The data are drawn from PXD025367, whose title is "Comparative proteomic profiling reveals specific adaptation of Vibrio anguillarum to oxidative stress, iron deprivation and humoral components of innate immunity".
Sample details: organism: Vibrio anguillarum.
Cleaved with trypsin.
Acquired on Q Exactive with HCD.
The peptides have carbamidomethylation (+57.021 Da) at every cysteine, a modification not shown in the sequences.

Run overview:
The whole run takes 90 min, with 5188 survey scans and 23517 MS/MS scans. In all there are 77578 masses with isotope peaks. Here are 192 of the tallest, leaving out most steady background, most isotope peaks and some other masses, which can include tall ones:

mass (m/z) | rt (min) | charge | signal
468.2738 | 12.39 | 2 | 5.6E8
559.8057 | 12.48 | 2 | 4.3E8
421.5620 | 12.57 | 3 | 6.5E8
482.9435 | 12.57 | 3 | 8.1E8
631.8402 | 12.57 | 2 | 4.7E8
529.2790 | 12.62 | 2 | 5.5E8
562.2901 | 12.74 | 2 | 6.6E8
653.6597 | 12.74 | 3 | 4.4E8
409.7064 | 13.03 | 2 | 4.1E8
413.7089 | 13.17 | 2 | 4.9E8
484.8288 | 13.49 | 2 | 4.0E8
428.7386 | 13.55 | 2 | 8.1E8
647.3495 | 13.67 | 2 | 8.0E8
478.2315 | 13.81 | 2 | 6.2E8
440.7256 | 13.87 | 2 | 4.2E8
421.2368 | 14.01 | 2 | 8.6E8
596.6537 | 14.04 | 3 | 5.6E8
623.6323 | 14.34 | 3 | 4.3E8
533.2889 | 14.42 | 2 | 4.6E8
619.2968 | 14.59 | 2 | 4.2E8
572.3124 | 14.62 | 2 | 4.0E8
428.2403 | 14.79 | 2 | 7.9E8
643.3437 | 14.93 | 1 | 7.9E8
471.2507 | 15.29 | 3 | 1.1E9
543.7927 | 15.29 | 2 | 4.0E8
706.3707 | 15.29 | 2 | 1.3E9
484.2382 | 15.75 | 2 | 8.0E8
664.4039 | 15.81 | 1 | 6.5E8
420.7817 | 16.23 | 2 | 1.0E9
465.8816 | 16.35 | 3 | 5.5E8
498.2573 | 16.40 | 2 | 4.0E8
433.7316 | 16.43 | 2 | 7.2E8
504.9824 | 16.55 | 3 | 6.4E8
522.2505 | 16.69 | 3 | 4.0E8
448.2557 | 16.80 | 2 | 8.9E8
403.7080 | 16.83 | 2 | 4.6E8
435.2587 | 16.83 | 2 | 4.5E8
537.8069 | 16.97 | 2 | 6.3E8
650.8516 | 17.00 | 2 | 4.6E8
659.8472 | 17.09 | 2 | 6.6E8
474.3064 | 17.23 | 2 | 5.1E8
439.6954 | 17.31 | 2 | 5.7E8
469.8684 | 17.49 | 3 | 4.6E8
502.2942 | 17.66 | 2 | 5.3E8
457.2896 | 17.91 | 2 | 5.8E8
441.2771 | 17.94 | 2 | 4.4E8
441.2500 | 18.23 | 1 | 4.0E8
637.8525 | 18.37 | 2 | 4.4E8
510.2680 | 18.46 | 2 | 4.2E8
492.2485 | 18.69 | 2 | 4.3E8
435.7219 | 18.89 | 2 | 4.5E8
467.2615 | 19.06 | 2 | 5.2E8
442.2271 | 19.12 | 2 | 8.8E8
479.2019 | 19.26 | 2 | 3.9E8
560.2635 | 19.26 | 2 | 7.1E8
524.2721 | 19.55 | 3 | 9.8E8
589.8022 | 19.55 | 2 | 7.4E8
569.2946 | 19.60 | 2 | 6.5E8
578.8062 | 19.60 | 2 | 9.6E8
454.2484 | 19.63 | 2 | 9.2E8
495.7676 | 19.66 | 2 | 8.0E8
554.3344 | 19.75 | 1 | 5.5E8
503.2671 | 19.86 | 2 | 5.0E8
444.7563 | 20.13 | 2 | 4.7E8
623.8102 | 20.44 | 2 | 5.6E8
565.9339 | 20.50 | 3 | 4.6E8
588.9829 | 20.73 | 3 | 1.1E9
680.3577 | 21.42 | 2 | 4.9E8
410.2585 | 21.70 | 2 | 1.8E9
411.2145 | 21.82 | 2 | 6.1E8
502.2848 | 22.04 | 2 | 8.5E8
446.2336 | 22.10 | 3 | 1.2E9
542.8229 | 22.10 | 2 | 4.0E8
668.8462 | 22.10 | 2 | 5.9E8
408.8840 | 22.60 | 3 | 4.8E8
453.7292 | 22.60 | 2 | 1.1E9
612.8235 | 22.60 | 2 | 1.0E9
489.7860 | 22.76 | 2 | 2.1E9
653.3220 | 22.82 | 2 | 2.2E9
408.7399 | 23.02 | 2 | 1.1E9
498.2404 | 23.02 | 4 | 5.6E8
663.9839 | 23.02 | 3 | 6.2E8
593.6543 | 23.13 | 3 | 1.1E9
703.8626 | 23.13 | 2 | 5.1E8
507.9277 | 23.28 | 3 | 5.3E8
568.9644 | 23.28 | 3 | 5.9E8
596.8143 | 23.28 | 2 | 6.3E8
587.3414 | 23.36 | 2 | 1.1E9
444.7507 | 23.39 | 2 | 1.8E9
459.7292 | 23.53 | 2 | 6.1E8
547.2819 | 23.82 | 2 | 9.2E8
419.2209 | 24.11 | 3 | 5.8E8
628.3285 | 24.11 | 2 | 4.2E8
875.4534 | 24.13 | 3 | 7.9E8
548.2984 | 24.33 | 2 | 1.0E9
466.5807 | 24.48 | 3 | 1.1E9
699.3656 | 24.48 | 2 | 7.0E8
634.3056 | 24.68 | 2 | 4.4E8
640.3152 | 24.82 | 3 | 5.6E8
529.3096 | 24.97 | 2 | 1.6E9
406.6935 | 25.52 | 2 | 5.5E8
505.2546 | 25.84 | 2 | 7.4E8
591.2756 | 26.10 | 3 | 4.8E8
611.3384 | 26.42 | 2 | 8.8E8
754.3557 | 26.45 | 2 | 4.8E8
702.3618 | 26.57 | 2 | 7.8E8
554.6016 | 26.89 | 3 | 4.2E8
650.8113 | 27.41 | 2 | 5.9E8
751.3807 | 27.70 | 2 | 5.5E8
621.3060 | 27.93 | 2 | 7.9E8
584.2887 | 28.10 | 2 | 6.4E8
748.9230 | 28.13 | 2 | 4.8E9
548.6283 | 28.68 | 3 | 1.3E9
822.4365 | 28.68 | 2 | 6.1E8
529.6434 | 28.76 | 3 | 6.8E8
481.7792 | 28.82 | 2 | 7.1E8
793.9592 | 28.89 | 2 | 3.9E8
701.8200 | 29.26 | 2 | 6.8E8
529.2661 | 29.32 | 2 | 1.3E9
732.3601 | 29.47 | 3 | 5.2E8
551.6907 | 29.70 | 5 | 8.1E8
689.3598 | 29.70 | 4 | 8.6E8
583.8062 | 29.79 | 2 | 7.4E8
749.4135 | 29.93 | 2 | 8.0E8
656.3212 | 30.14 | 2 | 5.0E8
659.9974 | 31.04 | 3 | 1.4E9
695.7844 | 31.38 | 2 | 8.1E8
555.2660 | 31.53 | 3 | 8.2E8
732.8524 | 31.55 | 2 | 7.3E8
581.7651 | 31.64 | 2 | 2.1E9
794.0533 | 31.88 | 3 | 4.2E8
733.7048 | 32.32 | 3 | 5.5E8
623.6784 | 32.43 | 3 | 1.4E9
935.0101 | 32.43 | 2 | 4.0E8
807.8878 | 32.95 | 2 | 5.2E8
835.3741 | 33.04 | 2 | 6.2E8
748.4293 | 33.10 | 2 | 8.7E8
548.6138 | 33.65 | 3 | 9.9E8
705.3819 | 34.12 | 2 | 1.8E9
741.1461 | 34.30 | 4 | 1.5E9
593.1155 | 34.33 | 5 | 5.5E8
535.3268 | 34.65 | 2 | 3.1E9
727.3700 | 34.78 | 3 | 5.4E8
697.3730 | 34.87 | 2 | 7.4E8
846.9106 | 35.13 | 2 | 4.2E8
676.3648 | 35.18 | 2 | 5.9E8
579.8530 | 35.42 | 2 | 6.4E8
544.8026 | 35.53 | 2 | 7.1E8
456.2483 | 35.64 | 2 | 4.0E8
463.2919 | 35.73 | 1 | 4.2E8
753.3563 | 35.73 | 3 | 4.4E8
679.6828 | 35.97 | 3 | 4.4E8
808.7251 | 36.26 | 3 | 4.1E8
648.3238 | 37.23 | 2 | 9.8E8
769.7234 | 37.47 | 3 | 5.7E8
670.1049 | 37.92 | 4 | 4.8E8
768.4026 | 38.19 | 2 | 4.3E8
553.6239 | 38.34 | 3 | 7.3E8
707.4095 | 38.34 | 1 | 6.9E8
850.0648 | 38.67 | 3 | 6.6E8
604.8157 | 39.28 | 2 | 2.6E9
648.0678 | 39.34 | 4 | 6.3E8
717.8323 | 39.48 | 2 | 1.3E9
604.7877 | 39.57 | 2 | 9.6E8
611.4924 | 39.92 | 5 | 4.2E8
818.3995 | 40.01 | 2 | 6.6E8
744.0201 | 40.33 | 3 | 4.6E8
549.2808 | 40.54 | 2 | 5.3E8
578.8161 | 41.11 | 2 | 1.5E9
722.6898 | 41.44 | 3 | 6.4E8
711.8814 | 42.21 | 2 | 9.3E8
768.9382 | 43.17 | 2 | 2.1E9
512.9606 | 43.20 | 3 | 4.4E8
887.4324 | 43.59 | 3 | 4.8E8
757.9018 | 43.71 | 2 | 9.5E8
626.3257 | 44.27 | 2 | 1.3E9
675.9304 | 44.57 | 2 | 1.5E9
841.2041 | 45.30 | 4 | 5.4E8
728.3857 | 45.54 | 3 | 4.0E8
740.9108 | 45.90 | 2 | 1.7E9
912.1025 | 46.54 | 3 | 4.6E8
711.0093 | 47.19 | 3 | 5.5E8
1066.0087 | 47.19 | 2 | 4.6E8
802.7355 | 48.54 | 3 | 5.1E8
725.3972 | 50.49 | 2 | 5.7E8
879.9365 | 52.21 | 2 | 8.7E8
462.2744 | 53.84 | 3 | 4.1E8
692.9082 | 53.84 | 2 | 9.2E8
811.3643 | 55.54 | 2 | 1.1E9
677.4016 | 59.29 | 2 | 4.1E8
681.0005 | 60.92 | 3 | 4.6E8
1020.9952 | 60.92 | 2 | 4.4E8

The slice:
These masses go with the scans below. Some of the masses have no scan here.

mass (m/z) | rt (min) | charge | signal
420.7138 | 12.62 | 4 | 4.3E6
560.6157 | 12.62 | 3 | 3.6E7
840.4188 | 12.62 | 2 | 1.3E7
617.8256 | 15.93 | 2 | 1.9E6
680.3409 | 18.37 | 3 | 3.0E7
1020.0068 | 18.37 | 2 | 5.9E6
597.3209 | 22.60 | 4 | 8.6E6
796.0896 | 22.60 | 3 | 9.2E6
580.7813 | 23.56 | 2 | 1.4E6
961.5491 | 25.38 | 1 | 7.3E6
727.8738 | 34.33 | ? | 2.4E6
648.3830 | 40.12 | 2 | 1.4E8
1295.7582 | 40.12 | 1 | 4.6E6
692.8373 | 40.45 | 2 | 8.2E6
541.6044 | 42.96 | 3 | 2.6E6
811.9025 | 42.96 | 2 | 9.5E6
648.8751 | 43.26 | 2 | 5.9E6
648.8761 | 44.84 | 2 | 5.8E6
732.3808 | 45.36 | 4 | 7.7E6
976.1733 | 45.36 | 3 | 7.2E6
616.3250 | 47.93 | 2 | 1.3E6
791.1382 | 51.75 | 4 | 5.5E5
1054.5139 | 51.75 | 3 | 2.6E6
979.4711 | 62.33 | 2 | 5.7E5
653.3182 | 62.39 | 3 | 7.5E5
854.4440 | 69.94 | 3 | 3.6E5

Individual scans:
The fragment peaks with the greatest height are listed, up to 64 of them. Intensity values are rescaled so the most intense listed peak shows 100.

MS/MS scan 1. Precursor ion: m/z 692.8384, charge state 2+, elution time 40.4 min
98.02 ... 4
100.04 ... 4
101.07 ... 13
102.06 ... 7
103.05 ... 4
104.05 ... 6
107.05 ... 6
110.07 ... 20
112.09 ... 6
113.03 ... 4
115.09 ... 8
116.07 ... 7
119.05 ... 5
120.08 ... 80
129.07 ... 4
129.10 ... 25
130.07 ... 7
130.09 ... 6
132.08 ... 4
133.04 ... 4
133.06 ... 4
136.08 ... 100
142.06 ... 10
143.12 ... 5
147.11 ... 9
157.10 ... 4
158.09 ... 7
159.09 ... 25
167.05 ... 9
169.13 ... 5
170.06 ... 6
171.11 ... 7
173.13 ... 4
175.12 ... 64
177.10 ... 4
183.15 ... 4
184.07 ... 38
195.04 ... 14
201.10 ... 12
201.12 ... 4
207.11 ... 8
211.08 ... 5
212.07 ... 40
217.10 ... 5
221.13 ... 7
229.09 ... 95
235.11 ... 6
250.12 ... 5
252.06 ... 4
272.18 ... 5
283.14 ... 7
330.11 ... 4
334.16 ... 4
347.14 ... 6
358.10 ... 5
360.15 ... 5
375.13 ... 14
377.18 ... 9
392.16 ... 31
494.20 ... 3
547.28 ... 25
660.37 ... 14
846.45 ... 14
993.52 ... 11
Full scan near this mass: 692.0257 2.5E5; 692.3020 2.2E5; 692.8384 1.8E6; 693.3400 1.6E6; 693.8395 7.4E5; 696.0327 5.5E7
ID: NNYFWIGLSDR
Est. probability: 0.99
Peak labels: [(175.12, "y1"), (377.18, "y3"), (547.28, "y5"), (660.37, "y6"), (846.45, "y7"), (993.52, "y8"), (229.09, "b2"), (392.16, "b3"), (158.09, "y1-NH3"), (360.15, "y3-NH3"), (211.08, "b2-H2O"), (212.07, "b2-NH3"), (375.13, "b3-NH3"), (201.10, "a2"), (143.12, "int. IG-CO"), (171.11, "int. IG"), (173.13, "int. LS-CO"), (201.12, "int. LS"), (334.16, "int. FW"), (112.09, "immonium R-NH3"), (120.08, "immonium F"), (136.08, "immonium Y"), (159.09, "immonium W")]

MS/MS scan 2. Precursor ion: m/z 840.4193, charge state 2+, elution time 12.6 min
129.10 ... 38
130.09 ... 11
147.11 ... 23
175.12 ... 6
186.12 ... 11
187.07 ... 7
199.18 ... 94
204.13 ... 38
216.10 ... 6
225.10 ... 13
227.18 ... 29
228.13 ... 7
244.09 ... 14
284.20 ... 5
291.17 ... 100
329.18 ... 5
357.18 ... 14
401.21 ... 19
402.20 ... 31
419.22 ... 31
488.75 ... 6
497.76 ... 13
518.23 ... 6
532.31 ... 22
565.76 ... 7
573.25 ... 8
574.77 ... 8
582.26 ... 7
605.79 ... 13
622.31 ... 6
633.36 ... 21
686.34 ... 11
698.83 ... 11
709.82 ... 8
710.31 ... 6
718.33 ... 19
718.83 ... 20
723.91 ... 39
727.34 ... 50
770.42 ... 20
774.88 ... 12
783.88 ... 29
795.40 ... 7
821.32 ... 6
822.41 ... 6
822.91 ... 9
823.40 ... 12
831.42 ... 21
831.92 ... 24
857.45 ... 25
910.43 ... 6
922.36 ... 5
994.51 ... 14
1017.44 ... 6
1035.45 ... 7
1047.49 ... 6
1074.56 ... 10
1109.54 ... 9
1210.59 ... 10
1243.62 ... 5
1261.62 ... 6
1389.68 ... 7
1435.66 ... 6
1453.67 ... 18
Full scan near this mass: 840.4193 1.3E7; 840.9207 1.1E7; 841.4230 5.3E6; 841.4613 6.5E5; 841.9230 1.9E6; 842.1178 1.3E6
ID: LLGGETDHSHTLQSGK
Est. probability: 0.99
Peak labels: [(147.11, "y1"), (204.13, "y2"), (291.17, "y3"), (419.22, "y4"), (532.31, "y5"), (633.36, "y6"), (770.42, "y7"), (857.45, "y8"), (994.51, "y9"), (497.76, "y9(2+)"), (1109.54, "y10"), (1210.59, "y11"), (605.79, "y11(2+)"), (698.83, "y13(2+)"), (1453.67, "y14"), (727.34, "y14(2+)"), (783.88, "y15(2+)"), (227.18, "b2"), (284.20, "b3"), (686.34, "b7"), (823.40, "b8"), (910.43, "b9"), (1047.49, "b10"), (574.77, "b11(2+)"), (1261.62, "b12"), (1389.68, "b13"), (129.10, "y1-H2O"), (130.09, "y1-NH3"), (186.12, "y2-H2O"), (401.21, "y4-H2O"), (402.20, "y4-NH3"), (488.75, "y9-H2O(2+)"), (1435.66, "y14-H2O"), (718.33, "y14-H2O(2+)"), (774.88, "y15-H2O(2+)"), (565.76, "b11-H2O(2+)"), (1243.62, "b12-H2O"), (622.31, "b12-H2O(2+)"), (199.18, "a2"), (795.40, "a8"), (831.42, "prec-H2O(2+)"), (831.92, "prec-NH3(2+)"), (187.07, "int. GE"), (216.10, "int. QS"), (225.10, "int. HS"), (228.13, "int. LGG"), (244.09, "int. GGE"), (329.18, "int. LQS"), (357.18, "int. LGGE"), (718.83, "y14-H2O(2+)+i")]

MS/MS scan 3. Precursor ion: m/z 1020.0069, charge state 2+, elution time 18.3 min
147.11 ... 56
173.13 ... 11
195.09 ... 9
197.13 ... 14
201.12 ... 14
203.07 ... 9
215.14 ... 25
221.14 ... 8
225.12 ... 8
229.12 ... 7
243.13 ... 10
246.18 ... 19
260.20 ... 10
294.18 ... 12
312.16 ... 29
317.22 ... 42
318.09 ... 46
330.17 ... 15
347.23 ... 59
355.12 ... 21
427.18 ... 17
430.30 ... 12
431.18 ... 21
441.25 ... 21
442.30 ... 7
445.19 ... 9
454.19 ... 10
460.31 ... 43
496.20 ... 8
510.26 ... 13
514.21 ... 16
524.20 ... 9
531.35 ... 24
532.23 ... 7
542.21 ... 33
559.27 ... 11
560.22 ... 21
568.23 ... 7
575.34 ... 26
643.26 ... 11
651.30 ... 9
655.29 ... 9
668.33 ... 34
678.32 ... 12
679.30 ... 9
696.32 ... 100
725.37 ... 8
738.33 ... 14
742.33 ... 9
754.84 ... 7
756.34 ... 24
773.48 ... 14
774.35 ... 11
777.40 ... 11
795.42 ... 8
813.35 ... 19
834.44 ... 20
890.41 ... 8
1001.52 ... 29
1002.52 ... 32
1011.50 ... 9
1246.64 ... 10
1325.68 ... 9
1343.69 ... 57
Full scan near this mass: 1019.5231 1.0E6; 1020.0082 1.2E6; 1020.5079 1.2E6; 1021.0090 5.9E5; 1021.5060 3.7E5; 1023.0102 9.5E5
ID: KNVCGHPPVTDGMDTLGLK
Est. probability: 0.99
Peak labels: [(147.11, "y1"), (260.20, "y2"), (317.22, "y3"), (430.30, "y4"), (531.35, "y5"), (834.44, "y8"), (1246.64, "y12"), (1343.69, "y13"), (559.27, "b5"), (696.32, "b6"), (754.84, "b14(2+)"), (890.41, "b17(2+)"), (1325.68, "y13-H2O"), (678.32, "b6-H2O"), (679.30, "b6-NH3"), (668.33, "a6"), (1011.50, "prec-NH3(2+)"), (294.18, "int. PPV"), (312.16, "int. DTL-H2O"), (330.17, "int. DTL"), (355.12, "int. CGH"), (454.19, "int. VCGH"), (510.26, "int. PPVTD")]

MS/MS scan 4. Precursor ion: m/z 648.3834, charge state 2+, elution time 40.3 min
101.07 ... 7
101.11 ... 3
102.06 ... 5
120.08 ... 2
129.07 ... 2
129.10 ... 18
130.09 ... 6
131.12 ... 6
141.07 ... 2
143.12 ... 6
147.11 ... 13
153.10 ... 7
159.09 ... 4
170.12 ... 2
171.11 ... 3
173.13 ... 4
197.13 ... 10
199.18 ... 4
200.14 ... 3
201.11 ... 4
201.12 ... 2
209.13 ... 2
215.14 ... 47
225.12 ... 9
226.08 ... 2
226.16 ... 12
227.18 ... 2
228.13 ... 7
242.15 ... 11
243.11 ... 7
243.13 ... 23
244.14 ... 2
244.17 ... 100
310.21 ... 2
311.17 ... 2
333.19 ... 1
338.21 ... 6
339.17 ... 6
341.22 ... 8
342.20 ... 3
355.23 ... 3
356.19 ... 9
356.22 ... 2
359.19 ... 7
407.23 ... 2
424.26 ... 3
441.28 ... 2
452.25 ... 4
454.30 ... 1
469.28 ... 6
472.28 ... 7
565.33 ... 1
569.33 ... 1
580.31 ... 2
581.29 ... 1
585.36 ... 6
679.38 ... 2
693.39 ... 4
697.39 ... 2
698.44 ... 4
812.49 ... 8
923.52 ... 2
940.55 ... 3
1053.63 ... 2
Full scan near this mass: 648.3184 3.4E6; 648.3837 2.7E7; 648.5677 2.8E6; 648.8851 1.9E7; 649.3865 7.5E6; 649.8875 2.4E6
ID: ELLQNLILDPK
Est. probability: 0.99
Peak labels: [(147.11, "y1"), (244.17, "y2"), (359.19, "y3"), (472.28, "y4"), (585.36, "y5"), (698.44, "y6"), (812.49, "y7"), (940.55, "y8"), (1053.63, "y9"), (243.13, "b2"), (356.22, "b3"), (129.10, "y1-H2O"), (130.09, "y1-NH3"), (226.16, "y2-H2O"), (923.52, "y8-NH3"), (225.12, "b2-H2O"), (338.21, "b3-H2O"), (580.31, "b5-H2O"), (581.29, "b5-NH3"), (693.39, "b6-H2O"), (102.06, "a1"), (215.14, "a2"), (199.18, "int. LL-CO"), (200.14, "int. NL-CO"), (227.18, "int. LL"), (228.13, "int. NL"), (242.15, "int. LQ"), (243.11, "int. QN"), (341.22, "int. NLI"), (342.20, "int. ILD"), (355.23, "int. LLQ"), (356.19, "int. LQN"), (454.30, "int. NLIL"), (469.28, "int. LLQN"), (101.07, "immonium Q"), (101.11, "immonium K"), (244.14, "b2+i")]

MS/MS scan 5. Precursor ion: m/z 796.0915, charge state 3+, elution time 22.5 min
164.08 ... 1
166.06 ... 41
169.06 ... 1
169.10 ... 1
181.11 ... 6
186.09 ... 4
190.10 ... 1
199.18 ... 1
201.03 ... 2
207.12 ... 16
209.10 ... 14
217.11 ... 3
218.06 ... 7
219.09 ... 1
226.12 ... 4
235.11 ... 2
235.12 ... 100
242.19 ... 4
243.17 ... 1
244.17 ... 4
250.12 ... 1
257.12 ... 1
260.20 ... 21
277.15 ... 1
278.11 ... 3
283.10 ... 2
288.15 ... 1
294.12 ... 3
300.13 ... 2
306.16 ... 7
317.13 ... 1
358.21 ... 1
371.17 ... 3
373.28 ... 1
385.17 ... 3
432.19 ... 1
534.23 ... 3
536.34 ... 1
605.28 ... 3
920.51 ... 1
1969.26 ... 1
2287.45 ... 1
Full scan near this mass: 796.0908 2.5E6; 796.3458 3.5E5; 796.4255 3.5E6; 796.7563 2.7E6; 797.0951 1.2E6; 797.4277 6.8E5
ID: PHAGQNYATISGLRPGTEYIIK
Est. probability: 0.90
Peak labels: [(260.20, "y2"), (373.28, "y3"), (536.34, "y4"), (920.51, "y8"), (235.12, "b2"), (306.16, "b3"), (605.28, "b6"), (242.19, "y2-H2O"), (243.17, "y2-NH3"), (217.11, "b2-H2O"), (288.15, "b3-H2O"), (207.12, "a2"), (181.11, "int. HA-CO"), (186.09, "int. GQ"), (209.10, "int. HA"), (235.11, "int. YA"), (250.12, "int. NY-CO"), (257.12, "int. AGQ"), (277.15, "int. YI"), (278.11, "int. NY"), (300.13, "int. GQN"), (371.17, "int. AGQN"), (385.17, "int. PGTE")]

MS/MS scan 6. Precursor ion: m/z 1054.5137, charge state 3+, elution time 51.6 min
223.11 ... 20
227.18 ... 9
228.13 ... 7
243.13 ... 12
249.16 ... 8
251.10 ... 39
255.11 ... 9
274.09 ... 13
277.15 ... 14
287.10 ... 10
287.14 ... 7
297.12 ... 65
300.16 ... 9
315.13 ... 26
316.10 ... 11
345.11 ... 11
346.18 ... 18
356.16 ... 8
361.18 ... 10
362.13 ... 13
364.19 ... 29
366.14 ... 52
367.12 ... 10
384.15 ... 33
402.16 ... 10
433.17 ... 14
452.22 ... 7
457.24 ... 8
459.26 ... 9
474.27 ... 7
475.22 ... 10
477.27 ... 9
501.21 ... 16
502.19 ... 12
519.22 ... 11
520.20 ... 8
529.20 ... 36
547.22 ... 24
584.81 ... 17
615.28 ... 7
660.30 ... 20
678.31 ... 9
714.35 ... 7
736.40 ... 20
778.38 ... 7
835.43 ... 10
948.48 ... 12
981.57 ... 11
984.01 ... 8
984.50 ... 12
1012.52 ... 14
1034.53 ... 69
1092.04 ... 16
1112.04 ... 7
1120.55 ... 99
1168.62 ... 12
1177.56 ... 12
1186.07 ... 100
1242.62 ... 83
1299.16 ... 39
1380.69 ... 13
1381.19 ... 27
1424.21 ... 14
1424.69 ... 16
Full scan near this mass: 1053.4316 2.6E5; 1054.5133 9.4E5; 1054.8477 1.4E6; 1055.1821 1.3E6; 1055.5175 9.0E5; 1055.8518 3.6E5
ID: EGQSYLLMGDTANLIQSGDRFEYVLGER
Est. probability: 0.99
Peak labels: [(361.18, "y3"), (474.27, "y4"), (736.40, "y6"), (1012.52, "y8"), (1168.62, "y9"), (584.81, "y9(2+)"), (714.35, "y12(2+)"), (778.38, "y13(2+)"), (948.48, "y16(2+)"), (984.01, "y17(2+)"), (1034.53, "y18(2+)"), (1092.04, "y19(2+)"), (1120.55, "y20(2+)"), (1186.07, "y21(2+)"), (1242.62, "y22(2+)"), (1299.16, "y23(2+)"), (1380.69, "y24(2+)"), (1424.21, "y25(2+)"), (315.13, "b3"), (402.16, "b4"), (678.31, "b6"), (457.24, "y4-NH3"), (1112.04, "y20-NH3(2+)"), (1177.56, "y21-NH3(2+)"), (297.12, "b3-H2O"), (384.15, "b4-H2O"), (547.22, "b5-H2O"), (660.30, "b6-H2O"), (287.14, "a3"), (223.11, "int. SY-CO"), (227.18, "int. LL"), (228.13, "int. NL"), (249.16, "int. YL-CO"), (251.10, "int. SY"), (277.15, "int. YL"), (300.16, "int. LGE"), (346.18, "int. SYL-H2O"), (364.19, "int. SYL"), (477.27, "int. SYLL"), (984.50, "y17(2+)+i"), (1381.19, "y24(2+)+i")]

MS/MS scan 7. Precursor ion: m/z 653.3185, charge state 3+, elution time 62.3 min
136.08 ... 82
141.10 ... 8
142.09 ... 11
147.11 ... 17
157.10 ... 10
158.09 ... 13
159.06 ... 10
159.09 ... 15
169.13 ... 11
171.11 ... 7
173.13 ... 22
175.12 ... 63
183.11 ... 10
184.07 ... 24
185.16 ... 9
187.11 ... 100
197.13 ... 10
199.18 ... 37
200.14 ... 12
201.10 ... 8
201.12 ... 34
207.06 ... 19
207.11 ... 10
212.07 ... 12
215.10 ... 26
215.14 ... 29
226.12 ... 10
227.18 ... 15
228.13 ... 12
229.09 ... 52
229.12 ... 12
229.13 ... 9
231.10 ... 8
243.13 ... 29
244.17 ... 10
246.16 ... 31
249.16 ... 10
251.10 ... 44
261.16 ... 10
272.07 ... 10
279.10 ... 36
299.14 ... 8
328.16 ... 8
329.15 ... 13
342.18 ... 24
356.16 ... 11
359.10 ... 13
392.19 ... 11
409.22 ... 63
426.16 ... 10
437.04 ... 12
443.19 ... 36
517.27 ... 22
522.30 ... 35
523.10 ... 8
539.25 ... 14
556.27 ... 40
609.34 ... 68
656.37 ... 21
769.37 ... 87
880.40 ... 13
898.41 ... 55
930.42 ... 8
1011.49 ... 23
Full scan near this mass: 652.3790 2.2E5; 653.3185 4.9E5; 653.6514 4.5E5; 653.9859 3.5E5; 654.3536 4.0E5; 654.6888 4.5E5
ID: DVNNIYDILECSLYAR
Est. probability: 0.99
Peak labels: [(175.12, "y1"), (246.16, "y2"), (409.22, "y3"), (522.30, "y4"), (609.34, "y5"), (769.37, "y6"), (898.41, "y7"), (1011.49, "y8"), (215.10, "b2"), (329.15, "b3"), (443.19, "b4"), (556.27, "b5"), (158.09, "y1-NH3"), (229.13, "y2-NH3"), (880.40, "y7-H2O"), (426.16, "b4-NH3"), (539.25, "b5-NH3"), (930.42, "b8-NH3"), (187.11, "a2"), (173.13, "int. SL-CO"), (183.11, "int. SL-H2O"), (199.18, "int. IL-CO"), (200.14, "int. NI-CO"), (201.10, "int. NN-CO"), (201.12, "int. SL"), (215.14, "int. LE-CO"), (227.18, "int. IL"), (228.13, "int. NI"), (229.09, "int. NN"), (229.12, "int. DI"), (243.13, "int. LE"), (251.10, "int. YD-CO"), (279.10, "int. YD"), (328.16, "int. VNN"), (342.18, "int. NNI"), (136.08, "immonium Y")]

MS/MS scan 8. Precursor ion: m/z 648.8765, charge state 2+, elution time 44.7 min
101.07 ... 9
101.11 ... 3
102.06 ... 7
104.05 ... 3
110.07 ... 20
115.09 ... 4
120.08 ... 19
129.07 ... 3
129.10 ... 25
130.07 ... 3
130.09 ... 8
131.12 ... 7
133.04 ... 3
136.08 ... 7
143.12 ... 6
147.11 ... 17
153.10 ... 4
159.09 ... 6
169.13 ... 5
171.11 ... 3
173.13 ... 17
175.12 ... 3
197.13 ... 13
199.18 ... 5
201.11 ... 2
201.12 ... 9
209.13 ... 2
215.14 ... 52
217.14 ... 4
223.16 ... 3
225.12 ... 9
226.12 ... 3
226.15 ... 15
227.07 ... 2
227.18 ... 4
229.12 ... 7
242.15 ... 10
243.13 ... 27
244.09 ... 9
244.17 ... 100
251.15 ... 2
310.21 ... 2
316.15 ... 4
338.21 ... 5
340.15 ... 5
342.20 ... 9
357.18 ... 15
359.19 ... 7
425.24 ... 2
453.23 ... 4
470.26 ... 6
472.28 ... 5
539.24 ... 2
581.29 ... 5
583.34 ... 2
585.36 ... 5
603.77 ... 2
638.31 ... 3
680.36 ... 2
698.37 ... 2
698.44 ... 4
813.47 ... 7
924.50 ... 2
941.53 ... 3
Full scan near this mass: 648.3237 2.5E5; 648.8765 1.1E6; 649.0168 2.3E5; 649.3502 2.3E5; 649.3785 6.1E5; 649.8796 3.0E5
Compared with scan 4, the neutral mass is about 0.99 Da heavier. The peaks in common include scan 4's b2, y1, y2, y3, y4, y5 and y6. Shifted by that mass: that scan's y7 to 813.47, y8 to 941.53.
ID: ELLQN(+0.98)LILDPK
Est. probability: 0.98
Peak labels: [(147.11, "y1"), (244.17, "y2"), (359.19, "y3"), (472.28, "y4"), (585.36, "y5"), (698.44, "y6"), (813.47, "y7"), (941.53, "y8"), (243.13, "b2"), (129.10, "y1-H2O"), (130.09, "y1-NH3"), (226.15, "y2-H2O"), (924.50, "y8-NH3"), (225.12, "b2-H2O"), (338.21, "b3-H2O"), (581.29, "b5-H2O"), (102.06, "a1"), (215.14, "a2"), (199.18, "int. LL-CO"), (201.12, "int. N(+0.98)L-CO"), (227.18, "int. LL"), (229.12, "int. N(+0.98)L"), (242.15, "int. LQ"), (244.09, "int. QN(+0.98)"), (342.20, "int. N(+0.98)LI"), (357.18, "int. LQN(+0.98)"), (470.26, "int. LLQN(+0.98)"), (101.07, "immonium Q"), (101.11, "immonium K")]

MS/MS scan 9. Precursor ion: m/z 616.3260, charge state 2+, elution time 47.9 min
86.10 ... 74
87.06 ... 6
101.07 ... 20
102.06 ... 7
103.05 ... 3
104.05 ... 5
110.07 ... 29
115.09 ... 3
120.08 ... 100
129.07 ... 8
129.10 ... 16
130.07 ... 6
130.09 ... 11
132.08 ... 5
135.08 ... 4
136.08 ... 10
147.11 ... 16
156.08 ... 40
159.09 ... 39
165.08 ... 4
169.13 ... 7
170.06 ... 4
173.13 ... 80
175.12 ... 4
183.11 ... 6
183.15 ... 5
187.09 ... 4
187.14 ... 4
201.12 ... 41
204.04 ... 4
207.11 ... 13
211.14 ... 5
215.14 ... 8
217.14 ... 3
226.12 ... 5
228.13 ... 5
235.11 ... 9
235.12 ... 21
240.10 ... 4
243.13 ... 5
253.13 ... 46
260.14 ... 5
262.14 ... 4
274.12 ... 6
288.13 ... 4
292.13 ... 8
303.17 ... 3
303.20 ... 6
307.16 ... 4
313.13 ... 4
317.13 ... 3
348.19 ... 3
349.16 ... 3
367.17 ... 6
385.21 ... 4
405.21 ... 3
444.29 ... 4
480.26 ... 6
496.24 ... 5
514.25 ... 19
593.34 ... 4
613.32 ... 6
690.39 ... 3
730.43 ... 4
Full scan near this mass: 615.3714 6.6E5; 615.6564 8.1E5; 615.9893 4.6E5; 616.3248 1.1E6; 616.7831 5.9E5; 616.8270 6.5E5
ID: SLFSGFLLNPH
Est. probability: 0.99
Peak labels: [(156.08, "y1"), (253.13, "y2"), (367.17, "y3"), (480.26, "y4"), (593.34, "y5"), (201.12, "b2"), (348.19, "b3"), (235.12, "y2-H2O"), (349.16, "y3-H2O"), (183.11, "b2-H2O"), (173.13, "a2"), (207.11, "int. FS-CO"), (228.13, "int. LN"), (235.11, "int. FS"), (274.12, "int. FSG-H2O"), (292.13, "int. FSG"), (405.21, "int. LFSG"), (86.10, "immonium L/I"), (87.06, "immonium N"), (110.07, "immonium H"), (120.08, "immonium F")]

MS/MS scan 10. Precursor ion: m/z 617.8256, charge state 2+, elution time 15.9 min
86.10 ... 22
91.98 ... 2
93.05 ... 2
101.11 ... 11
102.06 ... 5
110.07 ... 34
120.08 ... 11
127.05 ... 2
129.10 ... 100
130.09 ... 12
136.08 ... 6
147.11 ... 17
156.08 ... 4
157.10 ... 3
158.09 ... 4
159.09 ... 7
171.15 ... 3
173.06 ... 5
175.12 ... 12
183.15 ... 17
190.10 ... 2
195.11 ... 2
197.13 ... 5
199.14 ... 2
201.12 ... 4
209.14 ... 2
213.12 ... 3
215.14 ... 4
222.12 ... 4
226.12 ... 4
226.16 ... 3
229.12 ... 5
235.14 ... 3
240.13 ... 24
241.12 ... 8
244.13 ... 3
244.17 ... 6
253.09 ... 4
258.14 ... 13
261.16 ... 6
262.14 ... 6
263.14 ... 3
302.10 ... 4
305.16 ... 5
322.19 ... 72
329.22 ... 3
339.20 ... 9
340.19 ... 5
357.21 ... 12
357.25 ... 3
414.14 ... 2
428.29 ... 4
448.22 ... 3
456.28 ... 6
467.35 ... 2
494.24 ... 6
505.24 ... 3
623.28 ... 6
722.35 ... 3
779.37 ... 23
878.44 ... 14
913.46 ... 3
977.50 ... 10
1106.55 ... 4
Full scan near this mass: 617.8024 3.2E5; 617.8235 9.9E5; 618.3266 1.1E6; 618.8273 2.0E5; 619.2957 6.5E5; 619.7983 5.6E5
ID: KEVVGVEGDFR
Est. probability: 0.99
Peak labels: [(175.12, "y1"), (322.19, "y2"), (494.24, "y4"), (623.28, "y5"), (722.35, "y6"), (779.37, "y7"), (878.44, "y8"), (977.50, "y9"), (1106.55, "y10"), (258.14, "b2"), (357.21, "b3"), (456.28, "b4"), (913.46, "b9"), (158.09, "y1-NH3"), (305.16, "y2-NH3"), (240.13, "b2-H2O"), (241.12, "b2-NH3"), (339.20, "b3-H2O"), (340.19, "b3-NH3"), (101.11, "a1"), (329.22, "a3"), (428.29, "a4"), (129.10, "int. VG-CO"), (157.10, "int. VG"), (171.15, "int. VV-CO"), (173.06, "int. GD"), (199.14, "int. VV"), (201.12, "int. EV-CO"), (229.12, "int. EV"), (302.10, "int. EGD"), (102.06, "immonium E"), (120.08, "immonium F")]

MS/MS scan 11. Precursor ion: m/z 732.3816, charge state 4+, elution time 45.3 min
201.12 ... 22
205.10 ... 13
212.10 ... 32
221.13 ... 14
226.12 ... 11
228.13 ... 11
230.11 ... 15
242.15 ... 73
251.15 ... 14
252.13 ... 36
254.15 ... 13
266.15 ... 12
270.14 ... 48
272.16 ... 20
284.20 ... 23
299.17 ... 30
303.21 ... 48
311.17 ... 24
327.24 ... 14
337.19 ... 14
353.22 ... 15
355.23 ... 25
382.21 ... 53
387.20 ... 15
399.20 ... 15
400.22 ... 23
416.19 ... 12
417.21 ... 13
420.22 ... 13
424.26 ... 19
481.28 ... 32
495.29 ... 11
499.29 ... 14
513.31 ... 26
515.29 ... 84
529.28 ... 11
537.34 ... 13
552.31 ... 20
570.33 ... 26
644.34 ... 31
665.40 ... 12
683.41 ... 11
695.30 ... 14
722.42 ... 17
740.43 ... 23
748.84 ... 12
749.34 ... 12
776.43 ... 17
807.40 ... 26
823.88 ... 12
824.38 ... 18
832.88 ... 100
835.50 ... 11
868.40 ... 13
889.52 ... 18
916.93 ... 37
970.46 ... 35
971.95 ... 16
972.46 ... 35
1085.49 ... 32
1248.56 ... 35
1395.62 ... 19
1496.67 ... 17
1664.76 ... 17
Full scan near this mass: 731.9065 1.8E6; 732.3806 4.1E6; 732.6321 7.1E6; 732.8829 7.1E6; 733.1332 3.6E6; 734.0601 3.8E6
ID: AVQTVAIGLLQPAPATFYDYYEPDRK
Est. probability: 0.99
Peak labels: [(303.21, "y2"), (515.29, "y4"), (644.34, "y5"), (807.40, "y6"), (970.46, "y7"), (1085.49, "y8"), (1248.56, "y9"), (1395.62, "y10"), (1496.67, "y11"), (748.84, "y11(2+)"), (1664.76, "y13"), (832.88, "y13(2+)"), (868.40, "y14(2+)"), (916.93, "y15(2+)"), (299.17, "b3"), (400.22, "b4"), (499.29, "b5"), (570.33, "b6"), (683.41, "b7"), (740.43, "b8"), (823.88, "y13-H2O(2+)"), (824.38, "y13-NH3(2+)"), (971.95, "y16-H2O(2+)"), (382.21, "b4-H2O"), (481.28, "b5-H2O"), (552.31, "b6-H2O"), (665.40, "b7-H2O"), (722.42, "b8-H2O"), (835.50, "b9-H2O"), (201.12, "int. TV"), (212.10, "int. QT-H2O"), (226.12, "int. QP"), (228.13, "int. VQ"), (230.11, "int. QT"), (242.15, "int. LQ"), (252.13, "int. PAT-H2O"), (254.15, "int. TVA-H2O"), (266.15, "int. PAP"), (270.14, "int. PAT"), (272.16, "int. TVA"), (284.20, "int. VAI"), (337.19, "int. PAPA"), (355.23, "int. LLQ"), (417.21, "int. PATF"), (695.30, "int. PATFYD"), (749.34, "y11(2+)+i"), (972.46, "y16-H2O(2+)+i")]

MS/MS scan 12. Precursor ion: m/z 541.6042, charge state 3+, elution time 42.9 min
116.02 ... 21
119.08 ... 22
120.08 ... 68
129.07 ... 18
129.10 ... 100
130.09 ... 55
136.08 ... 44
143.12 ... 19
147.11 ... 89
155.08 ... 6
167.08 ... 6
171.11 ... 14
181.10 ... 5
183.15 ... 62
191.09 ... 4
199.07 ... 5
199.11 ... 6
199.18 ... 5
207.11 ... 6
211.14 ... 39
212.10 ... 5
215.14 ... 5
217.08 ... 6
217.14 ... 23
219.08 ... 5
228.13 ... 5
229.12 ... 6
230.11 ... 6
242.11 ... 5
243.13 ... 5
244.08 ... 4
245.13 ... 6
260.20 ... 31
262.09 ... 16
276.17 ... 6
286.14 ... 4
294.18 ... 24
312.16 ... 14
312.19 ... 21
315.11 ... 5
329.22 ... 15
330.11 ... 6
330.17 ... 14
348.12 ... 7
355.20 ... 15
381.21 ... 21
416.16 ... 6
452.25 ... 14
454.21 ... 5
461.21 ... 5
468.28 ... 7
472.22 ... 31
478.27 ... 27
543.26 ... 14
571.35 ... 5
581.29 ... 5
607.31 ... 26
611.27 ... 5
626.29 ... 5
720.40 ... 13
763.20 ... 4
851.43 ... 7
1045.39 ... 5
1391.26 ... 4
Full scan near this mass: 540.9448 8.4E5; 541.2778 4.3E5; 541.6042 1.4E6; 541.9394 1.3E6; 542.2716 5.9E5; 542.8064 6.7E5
ID: PITCATQMLESMIK
Est. probability: 0.99
Peak labels: [(147.11, "y1"), (260.20, "y2"), (478.27, "y4"), (607.31, "y5"), (720.40, "y6"), (851.43, "y7"), (211.14, "b2"), (312.19, "b3"), (472.22, "b4"), (543.26, "b5"), (129.10, "y1-H2O"), (130.09, "y1-NH3"), (294.18, "b3-H2O"), (454.21, "b4-H2O"), (626.29, "b6-H2O"), (183.15, "a2"), (191.09, "int. SM-CO"), (199.07, "int. ES-H2O"), (212.10, "int. TQ-H2O"), (215.14, "int. IT"), (217.08, "int. ES"), (217.14, "int. ML-CO"), (219.08, "int. SM"), (230.11, "int. TQ"), (243.13, "int. LE"), (244.08, "int. TC-H2O"), (245.13, "int. ML"), (262.09, "int. TC"), (312.16, "int. LES-H2O"), (330.11, "int. ESM-H2O"), (330.17, "int. LES"), (348.12, "int. ESM"), (461.21, "int. MLES")]

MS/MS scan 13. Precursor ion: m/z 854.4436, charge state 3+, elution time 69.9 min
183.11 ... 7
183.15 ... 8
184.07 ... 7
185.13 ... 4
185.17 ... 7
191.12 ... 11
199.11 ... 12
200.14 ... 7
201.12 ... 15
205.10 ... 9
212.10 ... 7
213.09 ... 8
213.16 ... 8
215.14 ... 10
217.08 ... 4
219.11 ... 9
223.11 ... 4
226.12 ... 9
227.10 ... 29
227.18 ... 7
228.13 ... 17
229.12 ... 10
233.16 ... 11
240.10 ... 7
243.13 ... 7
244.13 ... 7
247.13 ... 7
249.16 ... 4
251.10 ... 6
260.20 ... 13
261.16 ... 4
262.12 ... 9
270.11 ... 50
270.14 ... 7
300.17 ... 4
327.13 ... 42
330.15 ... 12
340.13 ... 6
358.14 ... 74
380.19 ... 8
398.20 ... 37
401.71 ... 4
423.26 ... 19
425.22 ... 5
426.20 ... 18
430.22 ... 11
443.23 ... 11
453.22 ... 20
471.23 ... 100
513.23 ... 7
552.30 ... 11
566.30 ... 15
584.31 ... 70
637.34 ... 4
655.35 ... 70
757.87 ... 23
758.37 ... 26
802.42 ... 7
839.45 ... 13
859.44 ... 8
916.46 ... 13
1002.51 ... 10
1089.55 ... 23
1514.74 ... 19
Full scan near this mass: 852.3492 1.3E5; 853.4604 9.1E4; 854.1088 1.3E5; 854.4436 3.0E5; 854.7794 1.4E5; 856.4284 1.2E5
ID: unassigned

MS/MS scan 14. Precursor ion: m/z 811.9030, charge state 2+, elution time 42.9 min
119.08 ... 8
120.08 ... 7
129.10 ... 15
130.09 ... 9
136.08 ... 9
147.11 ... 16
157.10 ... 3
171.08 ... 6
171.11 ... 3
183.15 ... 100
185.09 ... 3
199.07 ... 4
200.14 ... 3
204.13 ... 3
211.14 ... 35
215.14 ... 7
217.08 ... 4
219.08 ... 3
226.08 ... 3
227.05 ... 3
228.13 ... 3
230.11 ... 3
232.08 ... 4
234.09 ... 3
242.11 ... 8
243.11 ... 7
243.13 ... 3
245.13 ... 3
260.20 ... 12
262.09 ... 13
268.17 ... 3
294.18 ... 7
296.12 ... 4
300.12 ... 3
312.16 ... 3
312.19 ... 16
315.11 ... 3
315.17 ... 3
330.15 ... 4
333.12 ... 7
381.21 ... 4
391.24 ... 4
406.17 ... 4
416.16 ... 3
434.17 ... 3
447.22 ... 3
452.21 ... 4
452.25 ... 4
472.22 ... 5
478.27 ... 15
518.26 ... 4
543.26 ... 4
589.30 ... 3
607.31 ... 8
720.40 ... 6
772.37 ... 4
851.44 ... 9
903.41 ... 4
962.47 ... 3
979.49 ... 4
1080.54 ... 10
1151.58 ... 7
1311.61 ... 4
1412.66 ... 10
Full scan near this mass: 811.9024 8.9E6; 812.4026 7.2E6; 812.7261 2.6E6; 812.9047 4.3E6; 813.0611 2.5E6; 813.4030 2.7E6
Same neutral mass as scan 12, in a different charge state and at about the same time. Recurring here: scan 12's b4, b5, y1, y2, y4, y5, y6 and y7.
ID: PITCATQMLESMIK
Est. probability: 0.99
Peak labels: [(147.11, "y1"), (260.20, "y2"), (391.24, "y3"), (478.27, "y4"), (607.31, "y5"), (720.40, "y6"), (851.44, "y7"), (979.49, "y8"), (1080.54, "y9"), (1151.58, "y10"), (1311.61, "y11"), (1412.66, "y12"), (211.14, "b2"), (312.19, "b3"), (472.22, "b4"), (543.26, "b5"), (772.37, "b7"), (903.41, "b8"), (129.10, "y1-H2O"), (130.09, "y1-NH3"), (589.30, "y5-H2O"), (962.47, "y8-NH3"), (294.18, "b3-H2O"), (183.15, "a2"), (199.07, "int. ES-H2O"), (215.14, "int. IT"), (217.08, "int. ES"), (219.08, "int. SM"), (230.11, "int. TQ"), (232.08, "int. CA"), (234.09, "int. TC-CO"), (243.13, "int. LE"), (245.13, "int. ML"), (262.09, "int. TC"), (315.11, "int. TCA-H2O"), (333.12, "int. TCA"), (434.17, "int. TCAT")]

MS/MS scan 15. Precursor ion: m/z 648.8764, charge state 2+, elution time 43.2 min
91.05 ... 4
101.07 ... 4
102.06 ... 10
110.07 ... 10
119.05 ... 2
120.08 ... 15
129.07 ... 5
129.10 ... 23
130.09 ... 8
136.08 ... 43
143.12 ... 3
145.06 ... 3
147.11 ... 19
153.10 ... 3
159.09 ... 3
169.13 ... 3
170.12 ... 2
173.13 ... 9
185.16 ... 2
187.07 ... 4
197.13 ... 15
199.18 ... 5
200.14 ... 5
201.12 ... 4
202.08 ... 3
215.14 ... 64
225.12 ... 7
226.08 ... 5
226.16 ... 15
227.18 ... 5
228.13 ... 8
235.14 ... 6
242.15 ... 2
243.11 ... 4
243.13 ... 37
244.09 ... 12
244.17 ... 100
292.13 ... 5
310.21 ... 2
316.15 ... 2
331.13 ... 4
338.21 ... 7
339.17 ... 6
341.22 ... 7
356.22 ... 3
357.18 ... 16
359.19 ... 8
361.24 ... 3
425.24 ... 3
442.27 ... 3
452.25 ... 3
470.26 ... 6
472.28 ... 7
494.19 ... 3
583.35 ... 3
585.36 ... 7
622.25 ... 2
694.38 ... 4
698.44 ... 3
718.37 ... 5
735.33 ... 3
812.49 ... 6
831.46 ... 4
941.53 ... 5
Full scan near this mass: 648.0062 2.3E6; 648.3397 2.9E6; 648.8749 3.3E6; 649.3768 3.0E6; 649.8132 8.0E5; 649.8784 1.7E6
The same precursor as scan 8, but 2 min earlier. A modification may sit on another residue here, which would move the fragments between the two sites. Shared peaks include scan 8's b2, y1, y2, y3, y4, y5, y6 and y8.
ID: ELLQ(+0.98)NLILDPK
Est. probability: 0.98
Peak labels: [(147.11, "y1"), (244.17, "y2"), (359.19, "y3"), (472.28, "y4"), (585.36, "y5"), (698.44, "y6"), (812.49, "y7"), (941.53, "y8"), (243.13, "b2"), (356.22, "b3"), (129.10, "y1-H2O"), (130.09, "y1-NH3"), (226.16, "y2-H2O"), (225.12, "b2-H2O"), (338.21, "b3-H2O"), (694.38, "b6-H2O"), (102.06, "a1"), (215.14, "a2"), (199.18, "int. LL-CO"), (200.14, "int. NL-CO"), (227.18, "int. LL"), (228.13, "int. NL"), (244.09, "int. Q(+0.98)N"), (341.22, "int. NLI"), (357.18, "int. LQ(+0.98)N"), (470.26, "int. LLQ(+0.98)N")]

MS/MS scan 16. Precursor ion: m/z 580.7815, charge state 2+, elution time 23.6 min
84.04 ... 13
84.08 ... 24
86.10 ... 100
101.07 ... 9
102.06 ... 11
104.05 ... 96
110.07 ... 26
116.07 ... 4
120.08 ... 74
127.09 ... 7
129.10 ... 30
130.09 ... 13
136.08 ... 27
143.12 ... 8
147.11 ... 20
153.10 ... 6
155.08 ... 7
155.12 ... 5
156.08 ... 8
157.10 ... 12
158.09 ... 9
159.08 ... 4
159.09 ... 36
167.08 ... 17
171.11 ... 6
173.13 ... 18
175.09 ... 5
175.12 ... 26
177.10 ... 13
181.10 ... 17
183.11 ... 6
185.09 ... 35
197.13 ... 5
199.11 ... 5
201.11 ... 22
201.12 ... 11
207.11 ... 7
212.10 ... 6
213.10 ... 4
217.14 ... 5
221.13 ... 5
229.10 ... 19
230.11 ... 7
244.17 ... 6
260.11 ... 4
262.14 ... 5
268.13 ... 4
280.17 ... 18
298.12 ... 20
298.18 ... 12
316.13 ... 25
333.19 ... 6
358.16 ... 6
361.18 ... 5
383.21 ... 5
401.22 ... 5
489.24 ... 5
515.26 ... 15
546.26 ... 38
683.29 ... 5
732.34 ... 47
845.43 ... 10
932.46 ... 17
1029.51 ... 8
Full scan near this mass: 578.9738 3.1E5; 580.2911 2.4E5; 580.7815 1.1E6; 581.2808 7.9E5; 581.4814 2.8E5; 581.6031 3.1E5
ID: MPSIWGQGER
Est. probability: 0.99
Peak labels: [(175.12, "y1"), (361.18, "y3"), (489.24, "y4"), (546.26, "y5"), (732.34, "y6"), (845.43, "y7"), (932.46, "y8"), (1029.51, "y9"), (515.26, "y9(2+)"), (229.10, "b2"), (316.13, "b3"), (158.09, "y1-NH3"), (358.16, "y6-NH3(2+)"), (298.12, "b3-H2O"), (201.11, "a2"), (157.10, "int. PS-CO"), (167.08, "int. PS-H2O"), (173.13, "int. SI-CO"), (183.11, "int. SI-H2O"), (185.09, "int. PS"), (201.12, "int. SI"), (280.17, "int. PSI-H2O"), (298.18, "int. PSI"), (84.04, "immonium E-H2O"), (86.10, "immonium L/I"), (101.07, "immonium Q"), (102.06, "immonium E"), (104.05, "immonium M"), (159.09, "immonium W")]

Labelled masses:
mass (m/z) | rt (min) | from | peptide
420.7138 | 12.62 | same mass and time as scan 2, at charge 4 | LLGGETDHSHTLQSGK
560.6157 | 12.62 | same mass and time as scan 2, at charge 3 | LLGGETDHSHTLQSGK
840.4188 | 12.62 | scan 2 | LLGGETDHSHTLQSGK
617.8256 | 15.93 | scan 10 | KEVVGVEGDFR
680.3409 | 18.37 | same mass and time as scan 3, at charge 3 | KNVCGHPPVTDGMDTLGLK
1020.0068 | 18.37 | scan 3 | KNVCGHPPVTDGMDTLGLK
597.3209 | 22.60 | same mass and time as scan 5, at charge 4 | PHAGQNYATISGLRPGTEYIIK
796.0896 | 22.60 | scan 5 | PHAGQNYATISGLRPGTEYIIK
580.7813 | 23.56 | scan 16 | MPSIWGQGER
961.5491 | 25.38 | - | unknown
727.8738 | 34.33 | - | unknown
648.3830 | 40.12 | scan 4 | ELLQNLILDPK
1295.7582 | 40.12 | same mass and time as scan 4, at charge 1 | ELLQNLILDPK
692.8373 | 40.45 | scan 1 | NNYFWIGLSDR
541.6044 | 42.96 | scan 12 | PITCATQMLESMIK
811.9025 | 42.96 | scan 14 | PITCATQMLESMIK
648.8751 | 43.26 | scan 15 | ELLQ(+0.98)NLILDPK
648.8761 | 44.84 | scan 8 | ELLQN(+0.98)LILDPK
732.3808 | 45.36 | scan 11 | AVQTVAIGLLQPAPATFYDYYEPDRK
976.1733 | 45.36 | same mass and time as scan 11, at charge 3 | AVQTVAIGLLQPAPATFYDYYEPDRK
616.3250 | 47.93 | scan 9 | SLFSGFLLNPH
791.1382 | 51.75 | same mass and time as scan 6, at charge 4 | EGQSYLLMGDTANLIQSGDRFEYVLGER
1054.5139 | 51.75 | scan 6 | EGQSYLLMGDTANLIQSGDRFEYVLGER
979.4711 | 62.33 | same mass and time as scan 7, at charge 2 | DVNNIYDILECSLYAR
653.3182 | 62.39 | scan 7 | DVNNIYDILECSLYAR
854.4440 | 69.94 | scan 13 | unknown